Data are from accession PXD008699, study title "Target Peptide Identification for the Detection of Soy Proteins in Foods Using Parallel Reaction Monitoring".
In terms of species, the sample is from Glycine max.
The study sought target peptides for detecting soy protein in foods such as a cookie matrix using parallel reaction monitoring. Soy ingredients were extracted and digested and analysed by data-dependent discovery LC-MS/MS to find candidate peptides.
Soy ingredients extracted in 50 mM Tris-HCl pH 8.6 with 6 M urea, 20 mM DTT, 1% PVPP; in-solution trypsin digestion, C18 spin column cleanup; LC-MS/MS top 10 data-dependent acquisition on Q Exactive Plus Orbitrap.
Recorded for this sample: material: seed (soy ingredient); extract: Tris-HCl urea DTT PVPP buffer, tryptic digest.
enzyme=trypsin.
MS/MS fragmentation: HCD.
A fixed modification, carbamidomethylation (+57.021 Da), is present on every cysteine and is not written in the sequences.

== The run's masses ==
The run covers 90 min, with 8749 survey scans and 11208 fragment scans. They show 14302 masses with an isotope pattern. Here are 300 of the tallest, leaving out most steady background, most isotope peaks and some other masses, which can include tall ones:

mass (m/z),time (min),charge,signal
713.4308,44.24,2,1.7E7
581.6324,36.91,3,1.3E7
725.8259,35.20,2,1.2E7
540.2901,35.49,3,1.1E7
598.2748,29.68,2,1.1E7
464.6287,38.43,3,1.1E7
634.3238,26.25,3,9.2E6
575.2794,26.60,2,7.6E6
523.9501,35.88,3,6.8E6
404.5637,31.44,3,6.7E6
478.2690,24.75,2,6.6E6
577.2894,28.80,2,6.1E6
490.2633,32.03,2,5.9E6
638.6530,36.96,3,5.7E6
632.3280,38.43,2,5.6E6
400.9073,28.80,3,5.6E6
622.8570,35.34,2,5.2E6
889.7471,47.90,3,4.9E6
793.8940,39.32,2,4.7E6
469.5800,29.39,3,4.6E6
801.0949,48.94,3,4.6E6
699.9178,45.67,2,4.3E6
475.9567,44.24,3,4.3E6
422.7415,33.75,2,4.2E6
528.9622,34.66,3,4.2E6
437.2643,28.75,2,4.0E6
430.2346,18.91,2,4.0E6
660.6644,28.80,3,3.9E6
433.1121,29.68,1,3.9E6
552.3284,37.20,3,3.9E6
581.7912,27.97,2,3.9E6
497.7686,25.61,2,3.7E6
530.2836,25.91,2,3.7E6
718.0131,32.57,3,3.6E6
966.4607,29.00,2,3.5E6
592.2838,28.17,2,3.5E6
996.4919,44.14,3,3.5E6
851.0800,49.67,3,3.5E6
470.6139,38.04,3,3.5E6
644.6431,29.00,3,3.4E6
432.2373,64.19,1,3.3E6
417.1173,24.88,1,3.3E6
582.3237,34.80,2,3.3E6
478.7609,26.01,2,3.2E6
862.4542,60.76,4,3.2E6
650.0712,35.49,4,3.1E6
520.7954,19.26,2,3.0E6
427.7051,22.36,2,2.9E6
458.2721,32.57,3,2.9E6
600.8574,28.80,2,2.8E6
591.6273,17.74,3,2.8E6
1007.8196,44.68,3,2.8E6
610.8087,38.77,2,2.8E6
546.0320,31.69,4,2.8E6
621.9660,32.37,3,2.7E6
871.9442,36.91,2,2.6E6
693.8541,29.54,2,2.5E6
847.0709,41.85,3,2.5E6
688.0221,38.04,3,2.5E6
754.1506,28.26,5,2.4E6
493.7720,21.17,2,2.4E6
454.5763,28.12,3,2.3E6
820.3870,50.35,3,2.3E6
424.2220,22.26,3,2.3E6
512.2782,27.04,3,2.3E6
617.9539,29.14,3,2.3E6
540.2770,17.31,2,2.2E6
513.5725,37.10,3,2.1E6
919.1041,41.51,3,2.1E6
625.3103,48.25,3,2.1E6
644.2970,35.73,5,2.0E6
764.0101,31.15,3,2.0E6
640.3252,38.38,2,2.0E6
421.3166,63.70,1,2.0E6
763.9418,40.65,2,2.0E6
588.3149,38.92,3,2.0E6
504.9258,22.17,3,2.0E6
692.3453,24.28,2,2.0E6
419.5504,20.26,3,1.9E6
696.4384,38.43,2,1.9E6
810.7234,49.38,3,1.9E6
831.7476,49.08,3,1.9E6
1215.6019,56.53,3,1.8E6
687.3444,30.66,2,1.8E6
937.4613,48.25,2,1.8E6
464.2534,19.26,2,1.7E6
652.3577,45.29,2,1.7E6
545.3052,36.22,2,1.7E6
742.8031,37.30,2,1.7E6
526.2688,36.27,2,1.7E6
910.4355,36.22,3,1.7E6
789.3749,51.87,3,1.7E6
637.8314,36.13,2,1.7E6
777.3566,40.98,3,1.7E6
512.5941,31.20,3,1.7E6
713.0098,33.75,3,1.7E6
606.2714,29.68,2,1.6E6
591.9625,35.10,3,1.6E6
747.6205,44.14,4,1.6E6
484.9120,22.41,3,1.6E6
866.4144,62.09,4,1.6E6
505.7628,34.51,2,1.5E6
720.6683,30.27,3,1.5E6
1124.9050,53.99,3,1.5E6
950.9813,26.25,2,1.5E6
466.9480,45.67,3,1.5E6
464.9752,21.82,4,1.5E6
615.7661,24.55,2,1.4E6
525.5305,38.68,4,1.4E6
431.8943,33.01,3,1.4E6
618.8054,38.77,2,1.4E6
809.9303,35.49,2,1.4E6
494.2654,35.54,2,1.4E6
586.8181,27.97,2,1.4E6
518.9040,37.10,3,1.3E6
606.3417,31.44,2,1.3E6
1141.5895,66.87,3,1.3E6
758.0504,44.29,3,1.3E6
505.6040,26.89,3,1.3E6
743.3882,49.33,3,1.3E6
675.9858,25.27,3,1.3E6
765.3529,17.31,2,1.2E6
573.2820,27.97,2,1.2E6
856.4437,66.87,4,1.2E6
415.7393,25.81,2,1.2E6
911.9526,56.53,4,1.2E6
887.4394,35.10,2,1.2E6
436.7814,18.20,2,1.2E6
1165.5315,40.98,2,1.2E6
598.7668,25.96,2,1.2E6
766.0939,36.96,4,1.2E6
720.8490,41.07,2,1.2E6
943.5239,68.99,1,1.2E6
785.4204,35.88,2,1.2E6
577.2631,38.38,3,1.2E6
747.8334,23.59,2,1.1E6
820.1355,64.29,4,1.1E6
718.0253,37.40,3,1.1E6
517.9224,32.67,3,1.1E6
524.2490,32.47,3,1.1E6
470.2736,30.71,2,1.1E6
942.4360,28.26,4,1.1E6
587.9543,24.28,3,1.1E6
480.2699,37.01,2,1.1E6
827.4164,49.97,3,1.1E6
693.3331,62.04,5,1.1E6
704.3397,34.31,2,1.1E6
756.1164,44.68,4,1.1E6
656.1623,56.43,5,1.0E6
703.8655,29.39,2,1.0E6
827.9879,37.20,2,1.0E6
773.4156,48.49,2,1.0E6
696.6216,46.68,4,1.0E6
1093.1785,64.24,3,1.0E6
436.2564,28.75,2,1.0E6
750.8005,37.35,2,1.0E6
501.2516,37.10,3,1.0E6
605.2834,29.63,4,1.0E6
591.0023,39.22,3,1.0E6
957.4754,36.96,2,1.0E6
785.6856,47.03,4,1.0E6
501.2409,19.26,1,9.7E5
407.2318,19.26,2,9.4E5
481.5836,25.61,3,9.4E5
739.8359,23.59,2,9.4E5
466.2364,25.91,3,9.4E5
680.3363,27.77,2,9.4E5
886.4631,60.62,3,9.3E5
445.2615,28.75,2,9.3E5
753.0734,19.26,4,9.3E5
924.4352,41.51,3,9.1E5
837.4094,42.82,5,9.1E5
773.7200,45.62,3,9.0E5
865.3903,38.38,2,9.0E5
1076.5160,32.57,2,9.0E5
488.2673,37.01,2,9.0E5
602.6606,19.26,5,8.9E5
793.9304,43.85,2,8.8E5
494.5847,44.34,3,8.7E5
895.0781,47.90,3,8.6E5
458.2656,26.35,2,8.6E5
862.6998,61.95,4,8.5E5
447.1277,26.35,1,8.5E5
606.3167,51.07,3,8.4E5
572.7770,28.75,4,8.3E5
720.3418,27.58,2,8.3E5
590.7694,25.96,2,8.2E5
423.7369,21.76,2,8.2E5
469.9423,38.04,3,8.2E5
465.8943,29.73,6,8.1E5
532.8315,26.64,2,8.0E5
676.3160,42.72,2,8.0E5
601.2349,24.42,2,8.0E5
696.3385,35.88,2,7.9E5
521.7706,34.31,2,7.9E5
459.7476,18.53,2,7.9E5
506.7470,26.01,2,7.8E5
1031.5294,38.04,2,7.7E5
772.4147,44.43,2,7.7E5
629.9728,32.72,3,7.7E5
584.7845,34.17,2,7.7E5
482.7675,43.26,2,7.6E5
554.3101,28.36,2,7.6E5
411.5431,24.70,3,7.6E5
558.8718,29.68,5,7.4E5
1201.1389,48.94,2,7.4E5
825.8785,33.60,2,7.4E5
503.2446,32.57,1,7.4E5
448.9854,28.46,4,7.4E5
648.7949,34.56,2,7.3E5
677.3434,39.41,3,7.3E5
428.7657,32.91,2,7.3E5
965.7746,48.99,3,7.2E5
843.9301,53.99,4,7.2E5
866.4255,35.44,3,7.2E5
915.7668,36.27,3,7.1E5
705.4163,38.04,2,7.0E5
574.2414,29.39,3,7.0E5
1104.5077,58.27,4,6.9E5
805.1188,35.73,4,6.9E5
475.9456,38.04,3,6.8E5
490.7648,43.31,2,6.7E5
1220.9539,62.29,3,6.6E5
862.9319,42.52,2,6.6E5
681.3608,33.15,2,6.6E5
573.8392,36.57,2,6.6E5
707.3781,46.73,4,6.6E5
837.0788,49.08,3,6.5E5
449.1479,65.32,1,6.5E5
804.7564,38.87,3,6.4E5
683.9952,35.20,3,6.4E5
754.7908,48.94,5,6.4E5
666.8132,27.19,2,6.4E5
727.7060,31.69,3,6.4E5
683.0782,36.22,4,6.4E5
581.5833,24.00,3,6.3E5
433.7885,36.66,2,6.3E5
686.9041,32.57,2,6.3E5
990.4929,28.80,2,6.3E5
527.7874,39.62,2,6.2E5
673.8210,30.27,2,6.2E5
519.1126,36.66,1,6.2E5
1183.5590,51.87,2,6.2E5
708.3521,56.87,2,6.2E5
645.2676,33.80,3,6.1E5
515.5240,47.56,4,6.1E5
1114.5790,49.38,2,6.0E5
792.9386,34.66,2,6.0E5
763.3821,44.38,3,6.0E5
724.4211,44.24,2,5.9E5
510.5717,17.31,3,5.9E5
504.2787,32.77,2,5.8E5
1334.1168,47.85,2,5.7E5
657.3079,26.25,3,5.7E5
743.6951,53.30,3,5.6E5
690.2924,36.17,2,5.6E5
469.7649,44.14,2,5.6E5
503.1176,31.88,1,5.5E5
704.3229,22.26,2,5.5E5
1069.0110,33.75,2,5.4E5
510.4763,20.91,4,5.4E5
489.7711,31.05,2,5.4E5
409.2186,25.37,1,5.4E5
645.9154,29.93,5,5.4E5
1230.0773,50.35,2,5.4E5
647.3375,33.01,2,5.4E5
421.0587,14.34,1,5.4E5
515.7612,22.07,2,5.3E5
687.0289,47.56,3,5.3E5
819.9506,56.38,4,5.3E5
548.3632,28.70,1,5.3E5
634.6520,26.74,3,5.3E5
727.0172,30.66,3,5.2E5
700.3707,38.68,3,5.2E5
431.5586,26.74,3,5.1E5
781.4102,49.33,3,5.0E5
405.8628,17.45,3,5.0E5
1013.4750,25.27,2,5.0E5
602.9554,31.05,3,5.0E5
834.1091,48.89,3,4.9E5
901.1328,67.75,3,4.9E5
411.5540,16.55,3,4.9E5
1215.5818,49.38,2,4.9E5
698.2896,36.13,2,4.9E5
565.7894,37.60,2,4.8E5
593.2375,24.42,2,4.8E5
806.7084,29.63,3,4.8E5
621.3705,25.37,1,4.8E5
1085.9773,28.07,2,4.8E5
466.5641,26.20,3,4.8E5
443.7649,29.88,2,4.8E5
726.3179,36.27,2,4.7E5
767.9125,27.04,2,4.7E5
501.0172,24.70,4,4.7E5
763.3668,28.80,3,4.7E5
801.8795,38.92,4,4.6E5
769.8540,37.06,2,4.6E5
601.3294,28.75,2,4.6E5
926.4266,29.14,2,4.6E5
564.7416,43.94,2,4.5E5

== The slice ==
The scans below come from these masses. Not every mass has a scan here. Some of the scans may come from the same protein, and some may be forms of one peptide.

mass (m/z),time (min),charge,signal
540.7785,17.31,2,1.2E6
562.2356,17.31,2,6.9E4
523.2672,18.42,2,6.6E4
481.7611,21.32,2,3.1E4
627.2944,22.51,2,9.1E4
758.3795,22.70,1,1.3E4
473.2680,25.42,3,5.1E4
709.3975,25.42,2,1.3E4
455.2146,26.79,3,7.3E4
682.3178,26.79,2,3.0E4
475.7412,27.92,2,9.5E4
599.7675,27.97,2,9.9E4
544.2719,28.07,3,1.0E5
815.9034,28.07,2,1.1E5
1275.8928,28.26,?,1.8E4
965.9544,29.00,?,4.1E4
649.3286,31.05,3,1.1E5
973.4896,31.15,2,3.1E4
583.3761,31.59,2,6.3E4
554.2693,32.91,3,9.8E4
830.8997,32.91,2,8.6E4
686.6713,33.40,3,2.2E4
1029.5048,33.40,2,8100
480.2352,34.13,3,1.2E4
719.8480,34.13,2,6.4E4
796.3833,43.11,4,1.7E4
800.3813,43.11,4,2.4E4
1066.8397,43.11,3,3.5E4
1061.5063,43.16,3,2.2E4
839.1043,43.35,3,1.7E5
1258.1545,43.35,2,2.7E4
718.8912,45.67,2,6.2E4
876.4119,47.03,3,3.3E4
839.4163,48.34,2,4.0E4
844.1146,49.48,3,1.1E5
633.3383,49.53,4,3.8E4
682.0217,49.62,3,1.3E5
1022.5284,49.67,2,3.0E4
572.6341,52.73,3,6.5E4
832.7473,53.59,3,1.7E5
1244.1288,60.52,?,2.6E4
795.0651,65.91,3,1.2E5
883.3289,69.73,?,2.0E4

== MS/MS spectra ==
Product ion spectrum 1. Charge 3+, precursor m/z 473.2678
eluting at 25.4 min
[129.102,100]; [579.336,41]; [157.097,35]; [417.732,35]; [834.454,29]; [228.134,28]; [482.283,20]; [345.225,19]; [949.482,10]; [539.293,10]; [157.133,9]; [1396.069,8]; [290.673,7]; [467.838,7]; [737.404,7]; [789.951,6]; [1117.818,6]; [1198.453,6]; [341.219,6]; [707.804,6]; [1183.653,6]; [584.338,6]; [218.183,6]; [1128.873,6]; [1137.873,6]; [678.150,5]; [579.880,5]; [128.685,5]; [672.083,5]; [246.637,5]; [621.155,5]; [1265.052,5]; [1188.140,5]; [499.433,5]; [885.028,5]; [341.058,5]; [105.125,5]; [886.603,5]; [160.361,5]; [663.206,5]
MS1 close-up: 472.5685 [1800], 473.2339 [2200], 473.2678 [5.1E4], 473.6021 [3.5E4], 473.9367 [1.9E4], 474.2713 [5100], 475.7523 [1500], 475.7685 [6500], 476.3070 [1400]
Fragment ions:
129.102  a2
157.097  b2
228.134  b3
341.219  b4
345.225  y3
417.732  y8++
482.283  y4
539.293  y10++
579.336  y5
584.338  b6
737.404  y7
834.454  y8
949.482  y9
Peptide: GVAIKDPSAPHGLR
Match probability: 0.99
Source protein: Seed linoleate 9S-lipoxygenase-2 (LOX1.2, P09439)

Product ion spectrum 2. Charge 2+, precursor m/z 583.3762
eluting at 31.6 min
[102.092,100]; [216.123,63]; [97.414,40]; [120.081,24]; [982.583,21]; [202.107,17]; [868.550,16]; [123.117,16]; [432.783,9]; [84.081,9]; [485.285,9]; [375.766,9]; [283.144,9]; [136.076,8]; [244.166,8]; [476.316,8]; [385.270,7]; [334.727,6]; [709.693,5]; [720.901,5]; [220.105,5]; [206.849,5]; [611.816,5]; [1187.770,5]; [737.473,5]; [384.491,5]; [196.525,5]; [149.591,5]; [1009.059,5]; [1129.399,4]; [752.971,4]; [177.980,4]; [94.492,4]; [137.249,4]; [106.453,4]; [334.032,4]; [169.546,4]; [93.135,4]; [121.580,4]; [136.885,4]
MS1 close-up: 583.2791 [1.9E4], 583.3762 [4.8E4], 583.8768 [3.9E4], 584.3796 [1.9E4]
Fragment ions: no ion series assigned
Peptide: none found

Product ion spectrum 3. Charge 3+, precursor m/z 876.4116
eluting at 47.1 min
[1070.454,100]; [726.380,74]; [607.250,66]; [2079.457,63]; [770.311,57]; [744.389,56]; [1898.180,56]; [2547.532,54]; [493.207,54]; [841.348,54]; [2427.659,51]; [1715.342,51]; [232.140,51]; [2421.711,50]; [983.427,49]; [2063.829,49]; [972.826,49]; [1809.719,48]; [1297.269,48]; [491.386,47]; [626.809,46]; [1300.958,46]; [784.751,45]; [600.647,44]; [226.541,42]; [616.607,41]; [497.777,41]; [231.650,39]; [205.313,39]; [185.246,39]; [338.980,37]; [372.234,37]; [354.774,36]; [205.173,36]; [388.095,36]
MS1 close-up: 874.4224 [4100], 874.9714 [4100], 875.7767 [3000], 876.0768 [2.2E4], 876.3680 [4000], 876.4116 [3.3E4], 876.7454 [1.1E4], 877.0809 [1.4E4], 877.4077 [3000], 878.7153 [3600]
Fragment ions:
493.207  y4
607.250  y5
726.380  b8-H2O
744.389  b8
770.311  y6
841.348  y7
983.427  y9
1070.454  y10
Peptide: ATGSNVITPGGLAAM[+15.9949]AQSAAAYNADCK with an M+1 precursor
Match probability: 0.90
Source protein: Seed maturation protein PM25 (PM25, I1NGG4)

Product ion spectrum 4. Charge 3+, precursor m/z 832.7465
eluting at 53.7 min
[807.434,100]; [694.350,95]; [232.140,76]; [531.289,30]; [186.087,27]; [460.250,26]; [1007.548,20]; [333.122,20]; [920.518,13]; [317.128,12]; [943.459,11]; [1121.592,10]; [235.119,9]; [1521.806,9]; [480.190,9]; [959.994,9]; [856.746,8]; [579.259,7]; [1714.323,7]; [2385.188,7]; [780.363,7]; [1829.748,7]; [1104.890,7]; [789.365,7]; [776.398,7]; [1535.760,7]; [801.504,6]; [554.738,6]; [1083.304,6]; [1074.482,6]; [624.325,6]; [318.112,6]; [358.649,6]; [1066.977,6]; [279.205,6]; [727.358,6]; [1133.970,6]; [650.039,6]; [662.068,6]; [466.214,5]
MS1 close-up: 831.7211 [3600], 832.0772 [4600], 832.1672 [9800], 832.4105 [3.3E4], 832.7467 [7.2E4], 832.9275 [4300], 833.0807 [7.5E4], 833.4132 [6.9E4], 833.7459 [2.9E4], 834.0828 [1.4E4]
Fragment ions: no ion series assigned
Peptide: no reliable match

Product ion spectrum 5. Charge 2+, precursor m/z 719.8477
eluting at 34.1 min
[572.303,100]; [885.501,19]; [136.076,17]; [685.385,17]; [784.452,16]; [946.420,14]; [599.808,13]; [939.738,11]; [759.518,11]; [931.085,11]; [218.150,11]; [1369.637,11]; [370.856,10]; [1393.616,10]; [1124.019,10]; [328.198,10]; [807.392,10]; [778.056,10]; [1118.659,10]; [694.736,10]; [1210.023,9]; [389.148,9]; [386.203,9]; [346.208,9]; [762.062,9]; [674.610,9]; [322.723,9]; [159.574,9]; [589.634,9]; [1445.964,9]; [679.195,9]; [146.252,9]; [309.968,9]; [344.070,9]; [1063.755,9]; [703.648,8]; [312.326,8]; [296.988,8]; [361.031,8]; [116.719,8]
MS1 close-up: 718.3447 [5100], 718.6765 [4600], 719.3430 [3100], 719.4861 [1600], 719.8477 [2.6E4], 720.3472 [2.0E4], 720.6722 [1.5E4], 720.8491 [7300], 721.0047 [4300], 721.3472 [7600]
Fragment ions:
218.150  y2
328.198  y3-H2O
346.208  y3
389.148  b4-H2O
572.303  y5
685.385  y6
784.452  y7
885.501  y8
Peptide: GTTM[+15.9949]M[+15.9949]TVLPEQAK
Match probability: 0.99
Source protein: Oleosin (GLYMA_05G004300, A0A0R0JP17)

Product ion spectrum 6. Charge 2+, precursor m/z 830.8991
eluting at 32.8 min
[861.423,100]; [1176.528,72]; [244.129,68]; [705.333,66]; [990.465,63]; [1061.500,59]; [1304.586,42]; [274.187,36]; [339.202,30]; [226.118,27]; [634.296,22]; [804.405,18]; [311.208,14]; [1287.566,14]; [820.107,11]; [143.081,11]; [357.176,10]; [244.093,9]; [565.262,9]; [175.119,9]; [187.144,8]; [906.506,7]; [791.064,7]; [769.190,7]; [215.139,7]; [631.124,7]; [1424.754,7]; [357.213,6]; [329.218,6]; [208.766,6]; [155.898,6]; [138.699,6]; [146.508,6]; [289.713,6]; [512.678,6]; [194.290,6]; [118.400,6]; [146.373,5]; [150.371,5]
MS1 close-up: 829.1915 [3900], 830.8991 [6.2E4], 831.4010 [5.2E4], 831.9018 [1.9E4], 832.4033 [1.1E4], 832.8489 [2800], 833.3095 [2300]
Fragment ions:
143.081  b2
175.119  y1
187.144  int(TL-CO)
215.139  int(TL)
226.118  b3-H2O
244.093  int(QD)
244.129  b3
274.187  y2
329.218  a4
339.202  b4-H2O
357.176  int(LQD)
357.213  b4
634.296  y5
705.333  y6
804.405  y7
861.423  y8
990.465  y9
1061.500  y10
1176.528  y11
1287.566  y12-NH3
1304.586  y12
Peptide: AATLQDAEGVACAEVR
Match probability: 0.99
Source protein: Seed maturation protein PM25 (PM25, I1NGG4)

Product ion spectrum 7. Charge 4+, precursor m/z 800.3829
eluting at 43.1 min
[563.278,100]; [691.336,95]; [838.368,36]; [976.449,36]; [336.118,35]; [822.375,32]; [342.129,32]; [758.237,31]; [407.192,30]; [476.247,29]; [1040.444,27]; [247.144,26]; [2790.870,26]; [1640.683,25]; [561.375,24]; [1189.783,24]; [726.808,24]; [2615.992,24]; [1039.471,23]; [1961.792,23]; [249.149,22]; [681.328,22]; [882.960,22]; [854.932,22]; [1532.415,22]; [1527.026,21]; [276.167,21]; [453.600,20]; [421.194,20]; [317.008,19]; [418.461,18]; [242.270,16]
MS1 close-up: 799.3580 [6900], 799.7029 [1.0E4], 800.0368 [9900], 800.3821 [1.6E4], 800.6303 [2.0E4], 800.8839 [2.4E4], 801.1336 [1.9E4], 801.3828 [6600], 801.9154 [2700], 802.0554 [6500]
Fragment ions:
247.144  int(VF)
276.167  y2
336.118  b3
342.129  int(PED)
476.247  y4
563.278  y5
681.328  b6
691.336  y6
726.808  y13++
822.375  y7
976.449  y9-CH4SO
1039.471  b10
1040.444  y9
Peptide: YGDVFVVSGDLAQKPVAPEDAAM[+15.9949]MQSAETR
Match probability: 0.50
Alternatives: YGDVFVVSGDLAQKPVAPEDAAMM[+15.9949]QSAETR, 0.40
Too few site-determining ions to place the modification firmly.
Source protein: Seed maturation protein PM25 (PM25, I1NGG4)

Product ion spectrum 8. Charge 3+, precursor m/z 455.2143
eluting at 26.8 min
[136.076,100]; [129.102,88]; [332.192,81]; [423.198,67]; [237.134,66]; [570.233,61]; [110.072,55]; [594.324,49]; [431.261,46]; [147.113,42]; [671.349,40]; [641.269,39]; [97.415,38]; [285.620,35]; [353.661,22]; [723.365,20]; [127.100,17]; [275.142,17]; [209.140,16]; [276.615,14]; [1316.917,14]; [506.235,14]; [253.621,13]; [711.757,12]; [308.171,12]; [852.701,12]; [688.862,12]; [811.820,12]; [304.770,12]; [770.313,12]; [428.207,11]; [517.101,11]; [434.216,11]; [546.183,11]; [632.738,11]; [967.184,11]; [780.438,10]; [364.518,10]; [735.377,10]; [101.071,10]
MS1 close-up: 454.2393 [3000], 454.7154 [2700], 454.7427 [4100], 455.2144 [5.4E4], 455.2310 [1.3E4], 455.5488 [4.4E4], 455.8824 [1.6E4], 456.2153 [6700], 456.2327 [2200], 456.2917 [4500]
Fragment ions:
101.071  Q immonium
110.072  H immonium
129.102  y1-H2O
136.076  Y immonium
147.113  y1
209.140  a2
237.134  b2
276.615  b5-H2O++
285.620  b5++
308.171  b3
332.192  y3
423.198  b4
431.261  y4
506.235  b5-CH4SO
570.233  b5
594.324  y5
641.269  b6
723.365  y6
770.313  b7
Peptide: HVADM[+15.9949]AEYVGQK
Match probability: 0.99
Source protein: Oleosin (GLYMA_05G004300, A0A0R0JP17)

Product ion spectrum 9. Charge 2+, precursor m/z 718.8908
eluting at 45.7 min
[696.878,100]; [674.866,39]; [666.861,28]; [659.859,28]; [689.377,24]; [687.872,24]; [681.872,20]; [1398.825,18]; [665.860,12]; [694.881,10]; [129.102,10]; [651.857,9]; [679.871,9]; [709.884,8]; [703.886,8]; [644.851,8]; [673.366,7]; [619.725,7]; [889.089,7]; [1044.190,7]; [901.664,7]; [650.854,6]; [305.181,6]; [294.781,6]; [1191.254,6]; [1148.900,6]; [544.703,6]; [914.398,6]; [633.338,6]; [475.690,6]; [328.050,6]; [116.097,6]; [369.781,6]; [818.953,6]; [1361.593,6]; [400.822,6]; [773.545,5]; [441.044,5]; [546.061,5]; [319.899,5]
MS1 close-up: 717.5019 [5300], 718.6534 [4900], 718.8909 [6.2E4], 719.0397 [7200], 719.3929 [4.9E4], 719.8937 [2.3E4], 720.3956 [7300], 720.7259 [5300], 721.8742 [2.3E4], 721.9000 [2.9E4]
Fragment ions: no ion series assigned
Peptide: unknown

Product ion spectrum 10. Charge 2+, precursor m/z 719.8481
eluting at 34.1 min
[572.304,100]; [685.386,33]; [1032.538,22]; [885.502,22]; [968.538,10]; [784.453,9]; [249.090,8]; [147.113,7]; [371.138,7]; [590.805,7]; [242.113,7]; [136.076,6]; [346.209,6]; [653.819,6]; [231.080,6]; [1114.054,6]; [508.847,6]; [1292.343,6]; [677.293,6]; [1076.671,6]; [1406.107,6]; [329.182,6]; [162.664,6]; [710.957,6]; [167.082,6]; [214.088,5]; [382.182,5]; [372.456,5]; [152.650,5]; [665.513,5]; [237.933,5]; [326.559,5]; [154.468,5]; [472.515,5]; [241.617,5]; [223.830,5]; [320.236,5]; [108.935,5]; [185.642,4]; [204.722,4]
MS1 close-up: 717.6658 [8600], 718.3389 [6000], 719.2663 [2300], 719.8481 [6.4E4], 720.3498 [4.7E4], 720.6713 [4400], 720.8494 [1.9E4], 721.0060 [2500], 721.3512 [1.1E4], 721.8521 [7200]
The same precursor as scan 5 and at about the same time. Shared peaks include that scan's y3, y5, y6, y7 and y8.
Fragment ions:
147.113  y1
231.080  int(TM[+15.9949]-H2O)
242.113  b3-H2O
249.090  int(TM[+15.9949])
329.182  y3-NH3
346.209  y3
572.304  y5
685.386  y6
784.453  y7
885.502  y8
968.538  y9-CH4SO
1032.538  y9
Peptide: GTTM[+15.9949]M[+15.9949]TVLPEQAK
Match probability: 0.99
Source protein: Oleosin (GLYMA_05G004300, A0A0R0JP17)

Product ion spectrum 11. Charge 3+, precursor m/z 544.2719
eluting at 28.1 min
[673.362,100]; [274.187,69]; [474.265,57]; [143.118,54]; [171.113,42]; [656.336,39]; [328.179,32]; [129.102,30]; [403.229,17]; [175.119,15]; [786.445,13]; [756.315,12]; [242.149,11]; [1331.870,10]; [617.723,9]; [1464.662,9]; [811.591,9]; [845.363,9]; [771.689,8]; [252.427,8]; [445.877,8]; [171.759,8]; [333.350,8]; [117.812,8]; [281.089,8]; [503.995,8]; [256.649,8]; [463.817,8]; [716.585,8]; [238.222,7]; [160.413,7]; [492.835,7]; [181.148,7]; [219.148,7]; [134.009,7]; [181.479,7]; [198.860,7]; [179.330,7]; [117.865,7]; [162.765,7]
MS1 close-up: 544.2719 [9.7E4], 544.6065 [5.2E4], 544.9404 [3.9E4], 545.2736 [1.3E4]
Fragment ions:
143.118  a2
171.113  b2
175.119  y1
242.149  int(IQ)
274.187  y2
328.179  y6-H2O++
403.229  y3
474.265  y4
656.336  y6-NH3
673.362  y6
756.315  b8-H2O
786.445  y7
845.363  b9
Peptide: AVDQSDASAIQAAEVR
Match probability: 0.90
Source protein: Seed maturation protein PM25 (PM25, I1NGG4)

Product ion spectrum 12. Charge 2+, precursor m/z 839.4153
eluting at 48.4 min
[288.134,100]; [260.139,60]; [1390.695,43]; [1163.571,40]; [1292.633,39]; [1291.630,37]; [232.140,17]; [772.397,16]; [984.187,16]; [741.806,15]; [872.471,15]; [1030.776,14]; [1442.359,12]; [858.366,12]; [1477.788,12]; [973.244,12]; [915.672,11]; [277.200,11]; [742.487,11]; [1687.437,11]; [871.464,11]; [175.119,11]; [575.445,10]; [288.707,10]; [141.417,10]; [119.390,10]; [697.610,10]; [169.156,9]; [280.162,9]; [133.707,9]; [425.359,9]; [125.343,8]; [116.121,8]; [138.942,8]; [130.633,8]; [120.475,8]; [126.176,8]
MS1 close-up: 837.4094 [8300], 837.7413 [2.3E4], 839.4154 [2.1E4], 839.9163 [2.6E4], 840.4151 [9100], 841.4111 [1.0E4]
Fragment ions:
175.119  y1
260.139  a2
288.134  b2
772.397  y6
871.464  y7
1163.571  y9
1291.630  y10
1292.633  y10 M+1
1390.695  y11
Peptide: TWVQEYVSLYYAR
Match probability: 0.99
Source protein: Seed linoleate 9S-lipoxygenase-2 (LOX1.2, P09439)

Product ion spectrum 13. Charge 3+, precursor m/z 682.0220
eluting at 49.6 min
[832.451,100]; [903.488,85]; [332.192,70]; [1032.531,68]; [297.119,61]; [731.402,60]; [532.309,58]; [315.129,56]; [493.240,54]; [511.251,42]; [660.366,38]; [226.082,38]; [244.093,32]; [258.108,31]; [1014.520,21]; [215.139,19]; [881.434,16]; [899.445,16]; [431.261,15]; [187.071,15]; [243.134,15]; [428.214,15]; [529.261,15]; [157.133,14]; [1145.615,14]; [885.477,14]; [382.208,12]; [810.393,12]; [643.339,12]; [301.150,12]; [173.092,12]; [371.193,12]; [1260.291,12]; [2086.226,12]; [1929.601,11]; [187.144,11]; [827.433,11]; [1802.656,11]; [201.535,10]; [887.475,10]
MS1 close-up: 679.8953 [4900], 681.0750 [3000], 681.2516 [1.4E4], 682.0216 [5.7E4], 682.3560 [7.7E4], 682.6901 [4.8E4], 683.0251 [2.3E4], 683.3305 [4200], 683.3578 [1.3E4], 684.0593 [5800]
Fragment ions:
173.092  int(AT)
187.071  int(GE)
187.144  int(IT-CO)
215.139  int(IT)
226.082  b2-H2O
243.134  int(LE)
244.093  b2
258.108  int(GEA)
297.119  b3-H2O
301.150  int(TAQ)
315.129  b3
332.192  y3
371.193  int(IGEA)
428.214  b4
431.261  y4
511.251  b5-H2O
529.261  b5
532.309  y5
643.339  y6-NH3
660.366  y6
731.402  y7
810.393  b8-H2O
832.451  y8
881.434  b9-H2O
885.477  y9-H2O
899.445  b9
903.488  y9
1014.520  y10-H2O
1032.531  y10
1145.615  y11
Peptide: ENAITIGEALEATAQTVGQK
Match probability: 0.99
Source protein: Seed maturation protein PM25 (PM25, I1NGG4)

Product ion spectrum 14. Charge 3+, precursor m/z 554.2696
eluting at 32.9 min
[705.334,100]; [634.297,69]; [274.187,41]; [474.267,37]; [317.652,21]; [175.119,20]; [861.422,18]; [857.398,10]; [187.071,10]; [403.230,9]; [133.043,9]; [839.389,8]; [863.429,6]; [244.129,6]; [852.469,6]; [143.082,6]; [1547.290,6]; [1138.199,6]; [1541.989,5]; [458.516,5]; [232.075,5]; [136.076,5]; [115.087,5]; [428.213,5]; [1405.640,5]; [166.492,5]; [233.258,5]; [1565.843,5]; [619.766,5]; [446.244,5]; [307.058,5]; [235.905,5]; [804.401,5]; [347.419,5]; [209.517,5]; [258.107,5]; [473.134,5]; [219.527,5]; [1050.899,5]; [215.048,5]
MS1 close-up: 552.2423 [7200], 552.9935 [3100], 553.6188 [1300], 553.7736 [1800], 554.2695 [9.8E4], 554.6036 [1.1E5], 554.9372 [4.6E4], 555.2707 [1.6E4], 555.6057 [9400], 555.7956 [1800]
The same neutral mass as scan 6, at another charge and at about the same time. Shared peaks include that scan's b2, b3, y1, y2, y5, y6, y7 and y8.
Fragment ions:
115.087  a2
133.043  C(cam) immonium
143.082  b2
175.119  y1
187.071  int(DA)
232.075  int(AC)
244.129  b3
258.107  int(AEG)
274.187  y2
317.652  y5++
403.230  y3
428.213  int(LQDA)
474.267  y4
634.297  y5
705.334  y6
804.401  y7
839.389  b9-H2O
857.398  b9
861.422  y8
Peptide: AATLQDAEGVACAEVR
Match probability: 0.99
Source protein: Seed maturation protein PM25 (PM25, I1NGG4)

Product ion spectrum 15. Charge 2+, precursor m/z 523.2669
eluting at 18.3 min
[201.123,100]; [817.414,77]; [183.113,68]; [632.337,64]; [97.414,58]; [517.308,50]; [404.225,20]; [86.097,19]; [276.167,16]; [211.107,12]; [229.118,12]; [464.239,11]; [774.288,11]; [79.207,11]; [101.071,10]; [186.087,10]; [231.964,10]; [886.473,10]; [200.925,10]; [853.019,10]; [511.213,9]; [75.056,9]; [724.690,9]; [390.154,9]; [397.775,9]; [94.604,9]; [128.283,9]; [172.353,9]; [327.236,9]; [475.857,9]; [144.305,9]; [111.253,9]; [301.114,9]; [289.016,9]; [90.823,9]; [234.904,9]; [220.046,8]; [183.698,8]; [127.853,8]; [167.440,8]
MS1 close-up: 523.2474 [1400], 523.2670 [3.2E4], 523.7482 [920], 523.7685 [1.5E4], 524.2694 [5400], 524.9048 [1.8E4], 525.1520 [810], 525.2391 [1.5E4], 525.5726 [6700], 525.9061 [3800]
Fragment ions:
86.097  L/I immonium
101.071  Q immonium
186.087  int(GQ)
201.123  a2
211.107  b2-H2O
229.118  b2
276.167  y2
301.114  int(GQD)
404.225  y3
511.213  b5-H2O
517.308  y4
632.337  y5
817.414  y7
Peptide: EVGQDIQTR
Match probability: 0.99
Source protein: Oleosin (GLYMA_05G004300, A0A0R0JP17)

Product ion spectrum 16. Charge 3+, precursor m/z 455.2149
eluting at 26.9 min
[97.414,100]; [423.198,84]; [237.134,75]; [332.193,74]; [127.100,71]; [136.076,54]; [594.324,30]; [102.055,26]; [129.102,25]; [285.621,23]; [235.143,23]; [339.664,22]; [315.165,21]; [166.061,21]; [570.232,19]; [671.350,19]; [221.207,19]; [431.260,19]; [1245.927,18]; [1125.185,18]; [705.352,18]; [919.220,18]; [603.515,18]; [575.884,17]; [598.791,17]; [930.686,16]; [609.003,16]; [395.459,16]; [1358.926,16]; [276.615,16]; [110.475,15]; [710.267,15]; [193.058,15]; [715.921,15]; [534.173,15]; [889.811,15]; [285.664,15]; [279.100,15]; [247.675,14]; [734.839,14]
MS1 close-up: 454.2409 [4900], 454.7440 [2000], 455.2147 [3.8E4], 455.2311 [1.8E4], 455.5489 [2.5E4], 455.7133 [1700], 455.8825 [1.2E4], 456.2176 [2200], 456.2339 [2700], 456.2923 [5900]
Same precursor as scan 8 and at about the same time. Recurring here: that scan's b2, b4, b5, b5++, y3, y4 and y5.
Fragment ions:
102.055  E immonium
129.102  y1-H2O
136.076  Y immonium
237.134  b2
276.615  b5-H2O++
285.621  b5++
315.165  y3-NH3
332.193  y3
423.198  b4
431.260  y4
570.232  b5
594.324  y5
705.352  y6-H2O
Peptide: HVADM[+15.9949]AEYVGQK
Match probability: 0.99
Source protein: Oleosin (GLYMA_05G004300, A0A0R0JP17)

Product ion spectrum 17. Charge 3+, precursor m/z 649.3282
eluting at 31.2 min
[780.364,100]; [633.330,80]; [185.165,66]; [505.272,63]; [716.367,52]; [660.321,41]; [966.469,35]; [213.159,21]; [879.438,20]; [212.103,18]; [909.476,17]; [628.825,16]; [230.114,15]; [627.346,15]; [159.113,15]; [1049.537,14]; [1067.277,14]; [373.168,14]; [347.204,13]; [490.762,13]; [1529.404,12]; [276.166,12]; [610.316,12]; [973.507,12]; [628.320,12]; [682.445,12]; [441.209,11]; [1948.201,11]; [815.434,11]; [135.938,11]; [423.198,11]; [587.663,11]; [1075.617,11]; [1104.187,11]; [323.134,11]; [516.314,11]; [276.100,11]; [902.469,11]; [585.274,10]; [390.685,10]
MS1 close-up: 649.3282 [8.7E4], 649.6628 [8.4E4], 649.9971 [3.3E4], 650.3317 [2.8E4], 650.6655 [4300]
Fragment ions:
185.165  a2
212.103  int(PGG)
213.159  b2
230.114  int(QT)
276.100  int(M[+15.9949]Q)
276.166  y2
347.204  y3
390.685  y7++
441.209  int(PGGAAS)
505.272  y5
610.316  b6-NH3
627.346  b6
628.320  y14-CH4SO++
628.825  y14-CH4SO++ M+1
633.330  y6
660.321  y14++
716.367  y7-CH4SO
780.364  y7
815.434  y8-CH4SO
879.438  y8
902.469  y9-CH4SO
909.476  b10
966.469  y9
973.507  y10-CH4SO
1049.537  b12-H2O
Peptide: VLGQTQPGGAASVM[+15.9949]QSAATR
Match probability: 0.99
Source protein: Seed maturation protein PM25 (PM25, I1NGG4)

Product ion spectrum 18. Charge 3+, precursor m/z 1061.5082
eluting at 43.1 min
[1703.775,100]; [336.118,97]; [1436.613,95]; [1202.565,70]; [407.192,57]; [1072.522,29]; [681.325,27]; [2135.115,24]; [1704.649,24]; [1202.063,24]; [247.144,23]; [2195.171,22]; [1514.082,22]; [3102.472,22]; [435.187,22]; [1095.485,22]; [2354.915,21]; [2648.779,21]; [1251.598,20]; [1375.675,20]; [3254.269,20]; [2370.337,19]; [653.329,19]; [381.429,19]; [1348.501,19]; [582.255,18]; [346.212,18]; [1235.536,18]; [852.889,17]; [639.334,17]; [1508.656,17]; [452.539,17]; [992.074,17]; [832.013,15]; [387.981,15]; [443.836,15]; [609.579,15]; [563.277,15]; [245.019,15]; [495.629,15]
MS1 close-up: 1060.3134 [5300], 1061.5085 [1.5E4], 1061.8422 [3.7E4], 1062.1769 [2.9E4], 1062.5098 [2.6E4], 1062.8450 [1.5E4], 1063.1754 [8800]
Fragment ions:
247.144  int(VF)
336.118  b3
346.212  int(VFV)
407.192  a4
435.187  b4
563.277  y5
582.255  b5
653.329  a6
681.325  b6
1072.522  y20++
1095.485  y10
1202.063  y23++
1251.598  y24++
1436.613  y13
1703.775  y16
Peptide: YGDVFVVSGDLAQKPVAPEDAAMMQSAETR
Match probability: 0.90
Source protein: Seed maturation protein PM25 (PM25, I1NGG4)

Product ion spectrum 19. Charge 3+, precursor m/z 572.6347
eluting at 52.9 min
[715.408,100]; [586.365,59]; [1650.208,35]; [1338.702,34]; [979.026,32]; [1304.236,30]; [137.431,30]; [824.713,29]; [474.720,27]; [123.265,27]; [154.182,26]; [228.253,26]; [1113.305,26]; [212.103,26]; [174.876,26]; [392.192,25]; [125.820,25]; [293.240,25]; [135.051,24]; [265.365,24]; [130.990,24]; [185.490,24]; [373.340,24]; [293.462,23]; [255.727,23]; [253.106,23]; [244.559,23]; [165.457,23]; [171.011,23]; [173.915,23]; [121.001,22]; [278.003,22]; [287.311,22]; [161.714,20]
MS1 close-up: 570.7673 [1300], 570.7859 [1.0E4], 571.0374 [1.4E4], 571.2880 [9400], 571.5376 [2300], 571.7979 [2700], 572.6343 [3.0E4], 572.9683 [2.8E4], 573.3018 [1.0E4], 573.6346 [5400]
Fragment ions: no ion series assigned
Peptide: no reliable match

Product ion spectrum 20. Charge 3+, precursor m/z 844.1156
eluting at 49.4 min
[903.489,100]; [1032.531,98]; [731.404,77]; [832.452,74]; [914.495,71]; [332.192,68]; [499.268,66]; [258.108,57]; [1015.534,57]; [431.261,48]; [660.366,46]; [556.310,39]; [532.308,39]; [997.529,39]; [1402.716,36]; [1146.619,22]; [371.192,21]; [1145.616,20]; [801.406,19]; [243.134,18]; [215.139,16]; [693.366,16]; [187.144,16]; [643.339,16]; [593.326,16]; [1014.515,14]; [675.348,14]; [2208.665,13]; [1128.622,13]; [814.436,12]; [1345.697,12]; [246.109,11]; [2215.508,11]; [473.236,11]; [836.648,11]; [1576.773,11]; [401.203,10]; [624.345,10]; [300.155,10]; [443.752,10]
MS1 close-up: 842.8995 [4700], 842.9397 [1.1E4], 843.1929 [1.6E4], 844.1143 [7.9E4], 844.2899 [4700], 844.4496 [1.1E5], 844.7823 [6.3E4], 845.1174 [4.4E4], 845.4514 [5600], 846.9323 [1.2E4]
Compared with scan 13, the neutral mass is about 486.28 Da heavier. Shared peaks include that scan's y4, y5, y6, y7, y8, y9, y10 and y11. Moved by the same mass: that scan's b3 to 801.406 (b8 here), b4 to 914.495 (b9 here), b5 to 1015.534 (b10 here).
Fragment ions:
187.144  int(IT-CO)
215.139  int(IT)
243.134  int(LE)
246.109  b3
258.108  int(GEA)
300.155  b6-NH3++
332.192  y3
371.192  int(IGEA)
401.203  int(TIGE)
431.261  y4
499.268  b10-H2O++
532.308  y5
593.326  b12++
643.339  y6-NH3
660.366  y6
693.366  b14++
731.404  y7
801.406  b8
814.436  b16++
832.452  y8
903.489  y9
914.495  b9
997.529  b10-H2O
1014.515  y10-H2O
1015.534  b10
1032.531  y10
1128.622  b11
1145.616  y11
1146.619  y11 M+1
1345.697  y13
1402.716  y14
Peptide: SSAIKENAITIGEALEATAQTVGQK
Match probability: 0.99
Source protein: Seed maturation protein PM25 (PM25, I1NGG4)

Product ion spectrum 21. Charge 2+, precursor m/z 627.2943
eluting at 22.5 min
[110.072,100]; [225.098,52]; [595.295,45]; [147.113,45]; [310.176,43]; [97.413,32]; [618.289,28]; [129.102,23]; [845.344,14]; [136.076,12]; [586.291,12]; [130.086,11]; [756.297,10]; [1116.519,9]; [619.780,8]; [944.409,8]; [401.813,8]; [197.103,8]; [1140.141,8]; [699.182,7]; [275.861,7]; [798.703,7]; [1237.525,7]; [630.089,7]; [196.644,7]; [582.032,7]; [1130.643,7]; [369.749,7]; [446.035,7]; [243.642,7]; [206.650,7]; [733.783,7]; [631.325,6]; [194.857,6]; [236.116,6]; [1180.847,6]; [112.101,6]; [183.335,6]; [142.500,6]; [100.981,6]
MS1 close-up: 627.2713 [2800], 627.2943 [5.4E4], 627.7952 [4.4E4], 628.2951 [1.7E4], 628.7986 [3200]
Fragment ions:
110.072  H immonium
129.102  y1-H2O
130.086  y1-NH3
136.076  Y immonium
147.113  y1
197.103  a2
225.098  b2
310.176  y2
595.295  parent-CH4SO++
618.289  parent-H2O++
756.297  b7-H2O
845.344  b8
944.409  b9
1116.519  y10
Peptide: HSVEM[+15.9949]SSAVYK
Match probability: 0.99
Source protein: Seed linoleate 9S-lipoxygenase-2 (LOX1.2, P09439)

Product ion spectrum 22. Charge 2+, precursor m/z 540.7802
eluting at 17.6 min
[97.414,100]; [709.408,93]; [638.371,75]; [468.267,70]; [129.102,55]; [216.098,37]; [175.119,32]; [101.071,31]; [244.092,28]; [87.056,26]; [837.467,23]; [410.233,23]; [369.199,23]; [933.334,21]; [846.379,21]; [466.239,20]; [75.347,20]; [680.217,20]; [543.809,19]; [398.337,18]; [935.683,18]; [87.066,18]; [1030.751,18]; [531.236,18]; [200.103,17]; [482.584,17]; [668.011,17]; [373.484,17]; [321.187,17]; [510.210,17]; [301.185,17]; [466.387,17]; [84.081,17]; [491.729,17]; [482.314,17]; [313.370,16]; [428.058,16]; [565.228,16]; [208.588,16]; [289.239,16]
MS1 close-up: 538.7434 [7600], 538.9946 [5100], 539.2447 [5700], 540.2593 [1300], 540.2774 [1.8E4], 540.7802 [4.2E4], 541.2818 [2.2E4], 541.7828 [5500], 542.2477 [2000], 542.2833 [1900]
Fragment ions:
87.056  a1
101.071  Q immonium
175.119  y1
216.098  a2
244.092  b2
369.199  y3
468.267  y4
638.371  y6
709.408  y7
837.467  y8
Peptide: NEQAGLVGHR
Match probability: 0.99
Source protein: Seed maturation protein PM25 (PM25, I1NGG4)

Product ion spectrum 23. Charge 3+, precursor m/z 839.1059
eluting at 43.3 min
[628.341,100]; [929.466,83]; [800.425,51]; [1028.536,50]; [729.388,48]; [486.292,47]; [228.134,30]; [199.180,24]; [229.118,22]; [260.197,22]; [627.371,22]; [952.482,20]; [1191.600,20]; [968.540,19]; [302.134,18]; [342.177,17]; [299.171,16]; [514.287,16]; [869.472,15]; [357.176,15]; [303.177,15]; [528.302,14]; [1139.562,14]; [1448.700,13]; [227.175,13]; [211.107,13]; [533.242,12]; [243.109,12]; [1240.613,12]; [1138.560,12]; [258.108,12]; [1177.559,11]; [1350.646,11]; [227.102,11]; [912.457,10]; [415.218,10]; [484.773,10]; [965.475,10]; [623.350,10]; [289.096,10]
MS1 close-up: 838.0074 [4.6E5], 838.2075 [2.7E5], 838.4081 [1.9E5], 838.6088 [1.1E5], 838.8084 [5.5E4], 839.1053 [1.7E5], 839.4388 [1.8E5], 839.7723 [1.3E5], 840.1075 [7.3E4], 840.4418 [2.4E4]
Fragment ions:
199.180  a2
211.107  int(VE-H2O)
227.175  b2
228.134  int(QV)
229.118  int(VE)
243.109  int(GGQ)
258.108  int(EQ)
302.134  int(TEA)
303.177  y3
342.177  int(VGGQ)
357.176  int(VEQ)
415.218  int(ITEA)
528.302  b5
627.371  b6
628.341  y6
729.388  y7
800.425  y8
869.472  b9
929.466  y9
968.540  b10
1028.536  y10
1191.600  y11
1448.700  y13
Peptide: IITEAVGGQVVEQYVEATPVEAGR
Match probability: 0.99
Source protein: Seed maturation protein PM25 (PM25, I1NGG4)

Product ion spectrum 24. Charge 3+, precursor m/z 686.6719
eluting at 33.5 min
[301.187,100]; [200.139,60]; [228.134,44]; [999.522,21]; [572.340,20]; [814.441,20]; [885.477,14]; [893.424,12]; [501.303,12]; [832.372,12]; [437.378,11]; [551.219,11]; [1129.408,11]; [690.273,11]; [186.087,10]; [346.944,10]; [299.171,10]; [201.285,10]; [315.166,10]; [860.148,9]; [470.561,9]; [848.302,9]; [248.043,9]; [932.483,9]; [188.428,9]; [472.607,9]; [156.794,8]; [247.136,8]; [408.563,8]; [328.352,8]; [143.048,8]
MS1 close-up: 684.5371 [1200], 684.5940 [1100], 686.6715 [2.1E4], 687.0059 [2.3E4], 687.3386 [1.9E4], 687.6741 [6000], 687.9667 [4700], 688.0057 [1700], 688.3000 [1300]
Fragment ions:
186.087  int(AN)
200.139  a2
228.134  b2
299.171  b3
301.187  y3
315.166  int(SLN)
501.303  y5
572.340  y6
814.441  y9
885.477  y10
999.522  y11
Peptide: NLANNM[+15.9949]GQSLNAGNAASLPGK
Match probability: 0.90
Source protein: Non-specific lipid-transfer protein (LOC100817318, C6TFC1)

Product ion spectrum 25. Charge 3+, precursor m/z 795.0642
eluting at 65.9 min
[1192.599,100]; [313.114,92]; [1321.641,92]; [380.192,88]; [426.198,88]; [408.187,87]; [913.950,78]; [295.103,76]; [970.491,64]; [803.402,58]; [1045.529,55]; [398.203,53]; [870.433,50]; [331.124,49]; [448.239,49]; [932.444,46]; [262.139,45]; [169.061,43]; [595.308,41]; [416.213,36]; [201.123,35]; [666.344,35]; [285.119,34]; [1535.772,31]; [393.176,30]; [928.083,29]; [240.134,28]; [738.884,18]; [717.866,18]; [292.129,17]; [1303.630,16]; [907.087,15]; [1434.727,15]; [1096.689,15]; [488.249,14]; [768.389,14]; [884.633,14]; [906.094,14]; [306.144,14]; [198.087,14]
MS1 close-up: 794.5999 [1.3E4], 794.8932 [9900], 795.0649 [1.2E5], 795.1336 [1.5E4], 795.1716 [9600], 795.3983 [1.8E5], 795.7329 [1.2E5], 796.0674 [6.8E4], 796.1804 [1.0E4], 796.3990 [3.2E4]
Fragment ions: no ion series assigned
Peptide: none found

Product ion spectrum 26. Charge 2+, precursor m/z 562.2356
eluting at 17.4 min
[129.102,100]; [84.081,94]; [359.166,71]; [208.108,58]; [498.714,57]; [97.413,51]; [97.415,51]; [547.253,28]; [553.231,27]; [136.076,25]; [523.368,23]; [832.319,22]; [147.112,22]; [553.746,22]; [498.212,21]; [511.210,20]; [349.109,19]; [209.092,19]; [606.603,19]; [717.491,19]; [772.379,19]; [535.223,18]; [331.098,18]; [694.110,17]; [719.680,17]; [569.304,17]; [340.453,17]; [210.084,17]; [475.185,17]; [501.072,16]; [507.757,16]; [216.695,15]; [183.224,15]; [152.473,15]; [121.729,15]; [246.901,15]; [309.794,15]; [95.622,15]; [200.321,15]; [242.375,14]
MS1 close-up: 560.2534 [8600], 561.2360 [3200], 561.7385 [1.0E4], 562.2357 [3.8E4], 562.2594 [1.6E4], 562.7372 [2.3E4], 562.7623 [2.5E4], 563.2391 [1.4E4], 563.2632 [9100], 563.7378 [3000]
Fragment ions: no ion series assigned
Peptide: no reliable match

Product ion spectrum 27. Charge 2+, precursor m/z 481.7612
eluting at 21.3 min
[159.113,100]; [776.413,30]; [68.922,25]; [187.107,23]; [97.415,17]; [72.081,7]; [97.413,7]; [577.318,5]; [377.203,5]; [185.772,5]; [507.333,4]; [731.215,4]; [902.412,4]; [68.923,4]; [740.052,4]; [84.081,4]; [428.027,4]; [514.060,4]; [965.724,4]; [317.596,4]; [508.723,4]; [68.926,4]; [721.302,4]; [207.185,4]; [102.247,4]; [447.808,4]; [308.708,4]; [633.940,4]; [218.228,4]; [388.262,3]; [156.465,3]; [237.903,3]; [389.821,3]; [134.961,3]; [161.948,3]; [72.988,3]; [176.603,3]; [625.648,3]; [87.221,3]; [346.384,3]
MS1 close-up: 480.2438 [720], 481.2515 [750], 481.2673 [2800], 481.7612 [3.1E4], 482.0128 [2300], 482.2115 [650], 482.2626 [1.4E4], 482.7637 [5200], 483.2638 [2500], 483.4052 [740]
Fragment ions:
72.081  V immonium
84.081  K-NH3 immonium
159.113  a2
187.107  b2
377.203  y3
577.318  y5
776.413  y7
Peptide: SVAQSLTEK
Match probability: 0.90
Source protein: Low-temperature-induced 65 kDa protein (PM39, K7LDT9)

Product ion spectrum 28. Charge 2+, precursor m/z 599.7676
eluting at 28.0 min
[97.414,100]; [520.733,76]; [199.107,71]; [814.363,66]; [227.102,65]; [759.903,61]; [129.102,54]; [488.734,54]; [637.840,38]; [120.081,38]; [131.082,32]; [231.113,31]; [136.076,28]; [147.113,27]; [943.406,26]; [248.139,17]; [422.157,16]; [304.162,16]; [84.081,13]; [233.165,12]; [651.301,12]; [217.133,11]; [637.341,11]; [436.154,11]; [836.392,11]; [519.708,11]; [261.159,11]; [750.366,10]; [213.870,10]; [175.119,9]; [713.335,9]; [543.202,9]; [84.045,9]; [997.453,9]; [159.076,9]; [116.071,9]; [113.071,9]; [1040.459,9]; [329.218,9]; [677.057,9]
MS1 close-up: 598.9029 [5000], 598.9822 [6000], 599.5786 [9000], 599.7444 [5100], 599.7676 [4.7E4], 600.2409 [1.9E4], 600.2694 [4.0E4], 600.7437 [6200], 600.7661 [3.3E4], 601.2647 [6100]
Fragment ions:
84.045  E-H2O immonium
84.081  K-NH3 immonium
129.102  y1-H2O
131.082  a2
136.076  Y immonium
147.113  y1
159.076  b2
329.218  y3-CH4SO
422.157  int(EYE)
488.734  y8-CH4SO++
520.733  y8++
651.301  y5
750.366  y6-CH4SO
814.363  y6
943.406  y7
1040.459  y8
Peptide: GTPEYEEM[+15.9949]VK
Match probability: 0.99
Source protein: Seed linoleate 9S-lipoxygenase-2 (LOX1.2, P09439)

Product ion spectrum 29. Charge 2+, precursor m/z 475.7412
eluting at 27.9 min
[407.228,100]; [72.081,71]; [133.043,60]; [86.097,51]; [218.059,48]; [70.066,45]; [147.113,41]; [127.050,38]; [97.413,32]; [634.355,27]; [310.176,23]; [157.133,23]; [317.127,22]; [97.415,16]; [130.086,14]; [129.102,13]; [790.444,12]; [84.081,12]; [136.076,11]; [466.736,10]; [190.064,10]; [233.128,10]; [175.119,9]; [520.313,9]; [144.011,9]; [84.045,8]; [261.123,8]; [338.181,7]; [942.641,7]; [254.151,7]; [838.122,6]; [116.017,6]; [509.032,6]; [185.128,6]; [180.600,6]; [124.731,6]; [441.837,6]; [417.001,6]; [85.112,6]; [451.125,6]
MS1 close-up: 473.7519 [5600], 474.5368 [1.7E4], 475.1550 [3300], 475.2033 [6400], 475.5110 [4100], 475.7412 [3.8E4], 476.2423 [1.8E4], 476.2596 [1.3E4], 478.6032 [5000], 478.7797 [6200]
Fragment ions:
70.066  P immonium
72.081  V immonium
84.081  K-NH3 immonium
86.097  L/I immonium
129.102  y1-H2O
130.086  y1-NH3
133.043  a1
136.076  Y immonium
147.113  y1
190.064  a2
218.059  b2
233.128  int(PY-CO)
261.123  int(PY)
310.176  y2
317.127  b3
407.228  y3
466.736  parent-H2O++
520.313  y4
634.355  y5
790.444  y7
Peptide: CGVNIPYK
Match probability: 0.99
Source protein: Non-specific lipid-transfer protein (LOC100817318, C6TFC1)

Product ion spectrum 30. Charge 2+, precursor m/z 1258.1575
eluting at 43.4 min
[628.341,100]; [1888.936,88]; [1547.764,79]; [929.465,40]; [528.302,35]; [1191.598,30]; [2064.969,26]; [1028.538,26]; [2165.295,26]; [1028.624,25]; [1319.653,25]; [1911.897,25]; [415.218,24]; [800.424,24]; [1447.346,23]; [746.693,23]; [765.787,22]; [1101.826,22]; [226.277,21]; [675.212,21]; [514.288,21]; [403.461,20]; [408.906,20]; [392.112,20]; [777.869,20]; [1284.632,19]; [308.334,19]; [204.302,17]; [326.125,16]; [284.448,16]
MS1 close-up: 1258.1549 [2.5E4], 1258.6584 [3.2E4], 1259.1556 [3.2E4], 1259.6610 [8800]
Same neutral mass as scan 23, at another charge and at about the same time. Shared peaks include that scan's b5, y6, y8, y9, y10 and y11.
Fragment ions:
415.218  int(ITEA)
528.302  b5
628.341  y6
800.424  y8
929.465  y9
1028.538  y10
1191.598  y11
1319.653  y12
1547.764  y14
1888.936  y18
Peptide: IITEAVGGQVVEQYVEATPVEAGR
Match probability: 0.90
Source protein: Seed maturation protein PM25 (PM25, I1NGG4)

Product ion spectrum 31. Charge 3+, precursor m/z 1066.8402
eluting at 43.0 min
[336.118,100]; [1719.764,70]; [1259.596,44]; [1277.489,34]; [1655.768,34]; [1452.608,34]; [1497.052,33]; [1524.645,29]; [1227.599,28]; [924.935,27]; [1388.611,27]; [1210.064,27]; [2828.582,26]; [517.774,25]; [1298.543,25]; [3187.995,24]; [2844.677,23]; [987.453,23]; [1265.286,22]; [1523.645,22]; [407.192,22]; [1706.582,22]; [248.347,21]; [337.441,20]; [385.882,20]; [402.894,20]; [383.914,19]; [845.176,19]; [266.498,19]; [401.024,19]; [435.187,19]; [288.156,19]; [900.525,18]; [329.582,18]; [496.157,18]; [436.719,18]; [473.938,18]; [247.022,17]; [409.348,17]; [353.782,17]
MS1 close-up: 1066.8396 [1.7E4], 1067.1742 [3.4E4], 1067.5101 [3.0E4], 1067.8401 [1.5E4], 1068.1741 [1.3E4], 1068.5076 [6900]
Fragment ions:
336.118  b3
407.192  a4
435.187  b4
1210.064  y23++
1227.599  y24-CH4SO++
1259.596  y24++
1388.611  y13-CH4SO
1452.608  y13
1523.645  y14
1524.645  y14 M+1
1655.768  y16-CH4SO
1719.764  y16
Peptide: YGDVFVVSGDLAQKPVAPEDAAMM[+15.9949]QSAETR
Match probability: 0.30
Alternatives: YGDVFVVSGDLAQKPVAPEDAAM[+15.9949]MQSAETR, 0.25; another sequence or form, 0.45
Too few site-determining ions to place the modification firmly.
Source protein: Seed maturation protein PM25 (PM25, I1NGG4), if the peptide is right

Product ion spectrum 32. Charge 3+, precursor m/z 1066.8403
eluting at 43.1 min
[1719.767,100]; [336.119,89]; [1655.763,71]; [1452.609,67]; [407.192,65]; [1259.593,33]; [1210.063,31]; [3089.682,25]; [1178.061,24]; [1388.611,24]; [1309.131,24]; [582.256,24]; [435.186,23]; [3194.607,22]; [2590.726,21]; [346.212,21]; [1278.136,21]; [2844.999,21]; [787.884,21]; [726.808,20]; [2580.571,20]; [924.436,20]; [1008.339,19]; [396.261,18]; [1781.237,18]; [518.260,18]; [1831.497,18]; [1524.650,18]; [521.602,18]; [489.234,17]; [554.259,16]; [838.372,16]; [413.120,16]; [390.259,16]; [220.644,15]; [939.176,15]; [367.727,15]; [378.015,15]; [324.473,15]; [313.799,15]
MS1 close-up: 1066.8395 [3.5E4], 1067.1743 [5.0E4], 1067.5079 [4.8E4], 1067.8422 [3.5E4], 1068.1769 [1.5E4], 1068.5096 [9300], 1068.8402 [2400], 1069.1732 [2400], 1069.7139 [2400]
Against scan 18, the neutral mass is about 16.00 Da heavier. Recurring here: that scan's b3, b4 and b5. Moved by the same mass, divided by the ion's charge: that scan's y13 to 1452.609, y16 to 1719.767, y23++ to 1210.063, y24++ to 1259.593.
Fragment ions:
336.119  b3
346.212  int(VFV)
396.261  int(KPVA)
407.192  a4
435.186  b4
554.259  a5
582.256  b5
726.808  y13++
838.372  y7
1178.061  y23-CH4SO++
1210.063  y23++
1259.593  y24++
1309.131  y25++
1388.611  y13-CH4SO
1452.609  y13
1655.763  y16-CH4SO
1719.767  y16
Peptide: YGDVFVVSGDLAQKPVAPEDAAMM[+15.9949]QSAETR
Match probability: 0.85
Alternatives: another sequence or form, 0.15
Source protein: Seed maturation protein PM25 (PM25, I1NGG4)

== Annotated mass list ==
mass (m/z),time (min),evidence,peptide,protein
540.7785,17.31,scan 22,NEQAGLVGHR,PM25
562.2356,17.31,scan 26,not assigned,-
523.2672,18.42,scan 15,EVGQDIQTR,Oleosin (A0A0R0JP17)
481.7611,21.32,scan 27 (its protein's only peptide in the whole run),SVAQSLTEK,PM39 (rests on one peptide)
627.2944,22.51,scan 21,HSVEM[+15.9949]SSAVYK,LOX1.2
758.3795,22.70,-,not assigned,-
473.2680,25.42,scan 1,GVAIKDPSAPHGLR,LOX1.2
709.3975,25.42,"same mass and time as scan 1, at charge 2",GVAIKDPSAPHGLR,LOX1.2
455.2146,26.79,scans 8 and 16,HVADM[+15.9949]AEYVGQK,Oleosin (A0A0R0JP17)
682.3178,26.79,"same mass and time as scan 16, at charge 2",HVADM[+15.9949]AEYVGQK,Oleosin (A0A0R0JP17)
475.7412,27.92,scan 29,CGVNIPYK,Non-specific lipid-transfer protein (C6TFC1)
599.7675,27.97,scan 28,GTPEYEEM[+15.9949]VK,LOX1.2
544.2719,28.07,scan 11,AVDQSDASAIQAAEVR,PM25
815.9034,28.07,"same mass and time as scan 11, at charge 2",AVDQSDASAIQAAEVR,PM25
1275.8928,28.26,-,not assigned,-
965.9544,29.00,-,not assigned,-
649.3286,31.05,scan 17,VLGQTQPGGAASVM[+15.9949]QSAATR,PM25
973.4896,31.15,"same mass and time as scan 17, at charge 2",VLGQTQPGGAASVM[+15.9949]QSAATR,PM25
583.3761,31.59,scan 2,not assigned,-
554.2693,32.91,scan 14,AATLQDAEGVACAEVR,PM25
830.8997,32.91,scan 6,AATLQDAEGVACAEVR,PM25
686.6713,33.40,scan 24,NLANNM[+15.9949]GQSLNAGNAASLPGK,Non-specific lipid-transfer protein (C6TFC1)
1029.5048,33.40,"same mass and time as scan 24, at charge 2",NLANNM[+15.9949]GQSLNAGNAASLPGK,Non-specific lipid-transfer protein (C6TFC1)
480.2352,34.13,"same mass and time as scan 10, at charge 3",GTTM[+15.9949]M[+15.9949]TVLPEQAK,Oleosin (A0A0R0JP17)
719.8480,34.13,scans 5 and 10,GTTM[+15.9949]M[+15.9949]TVLPEQAK,Oleosin (A0A0R0JP17)
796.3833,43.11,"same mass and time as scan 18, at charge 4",YGDVFVVSGDLAQKPVAPEDAAMMQSAETR,PM25
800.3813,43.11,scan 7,YGDVFVVSGDLAQKPVAPEDAAM[+15.9949]MQSAETR (site uncertain),PM25
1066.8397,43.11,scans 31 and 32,YGDVFVVSGDLAQKPVAPEDAAMM[+15.9949]QSAETR,PM25
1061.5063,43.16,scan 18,YGDVFVVSGDLAQKPVAPEDAAMMQSAETR,PM25
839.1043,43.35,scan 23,IITEAVGGQVVEQYVEATPVEAGR,PM25
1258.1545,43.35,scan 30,IITEAVGGQVVEQYVEATPVEAGR,PM25
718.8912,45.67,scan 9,not assigned,-
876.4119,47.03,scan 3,ATGSNVITPGGLAAM[+15.9949]AQSAAAYNADCK with an M+1 precursor,PM25
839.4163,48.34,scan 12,TWVQEYVSLYYAR,LOX1.2
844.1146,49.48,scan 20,SSAIKENAITIGEALEATAQTVGQK,PM25
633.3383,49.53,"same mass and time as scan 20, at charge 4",SSAIKENAITIGEALEATAQTVGQK,PM25
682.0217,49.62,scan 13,ENAITIGEALEATAQTVGQK,PM25
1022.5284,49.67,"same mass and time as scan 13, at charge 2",ENAITIGEALEATAQTVGQK,PM25
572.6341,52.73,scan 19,not assigned,-
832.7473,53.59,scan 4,not assigned,-
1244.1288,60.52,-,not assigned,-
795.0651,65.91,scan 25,not assigned,-
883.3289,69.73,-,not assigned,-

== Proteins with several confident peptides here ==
- Scans 1, 12, 21 and 28: 4 peptides of Seed linoleate 9S-lipoxygenase-2 (LOX1.2, P09439). These scans cover residues 590-600, 617-630, 651-663 and 747-756 of its 865 residues.
- Scans 3, 6, 7, 11, 13, 14, 17, 18, 20, 22, 23, 30 and 32: 9 peptides of Seed maturation protein PM25 (PM25, I1NGG4). These scans cover residues 17-76, 99-190 and 214-229 of its 256 residues. Scan 31 may belong here too.
- Scans 5, 8, 10, 15 and 16: 3 peptides of Oleosin (GLYMA_05G004300, A0A0R0JP17). These scans cover residues 149-161, 163-174 and 177-185 of its 198 residues.
- Scans 24 and 29: 2 peptides of Non-specific lipid-transfer protein (LOC100817318, C6TFC1). These scans cover residues 82-110 of its 122 residues.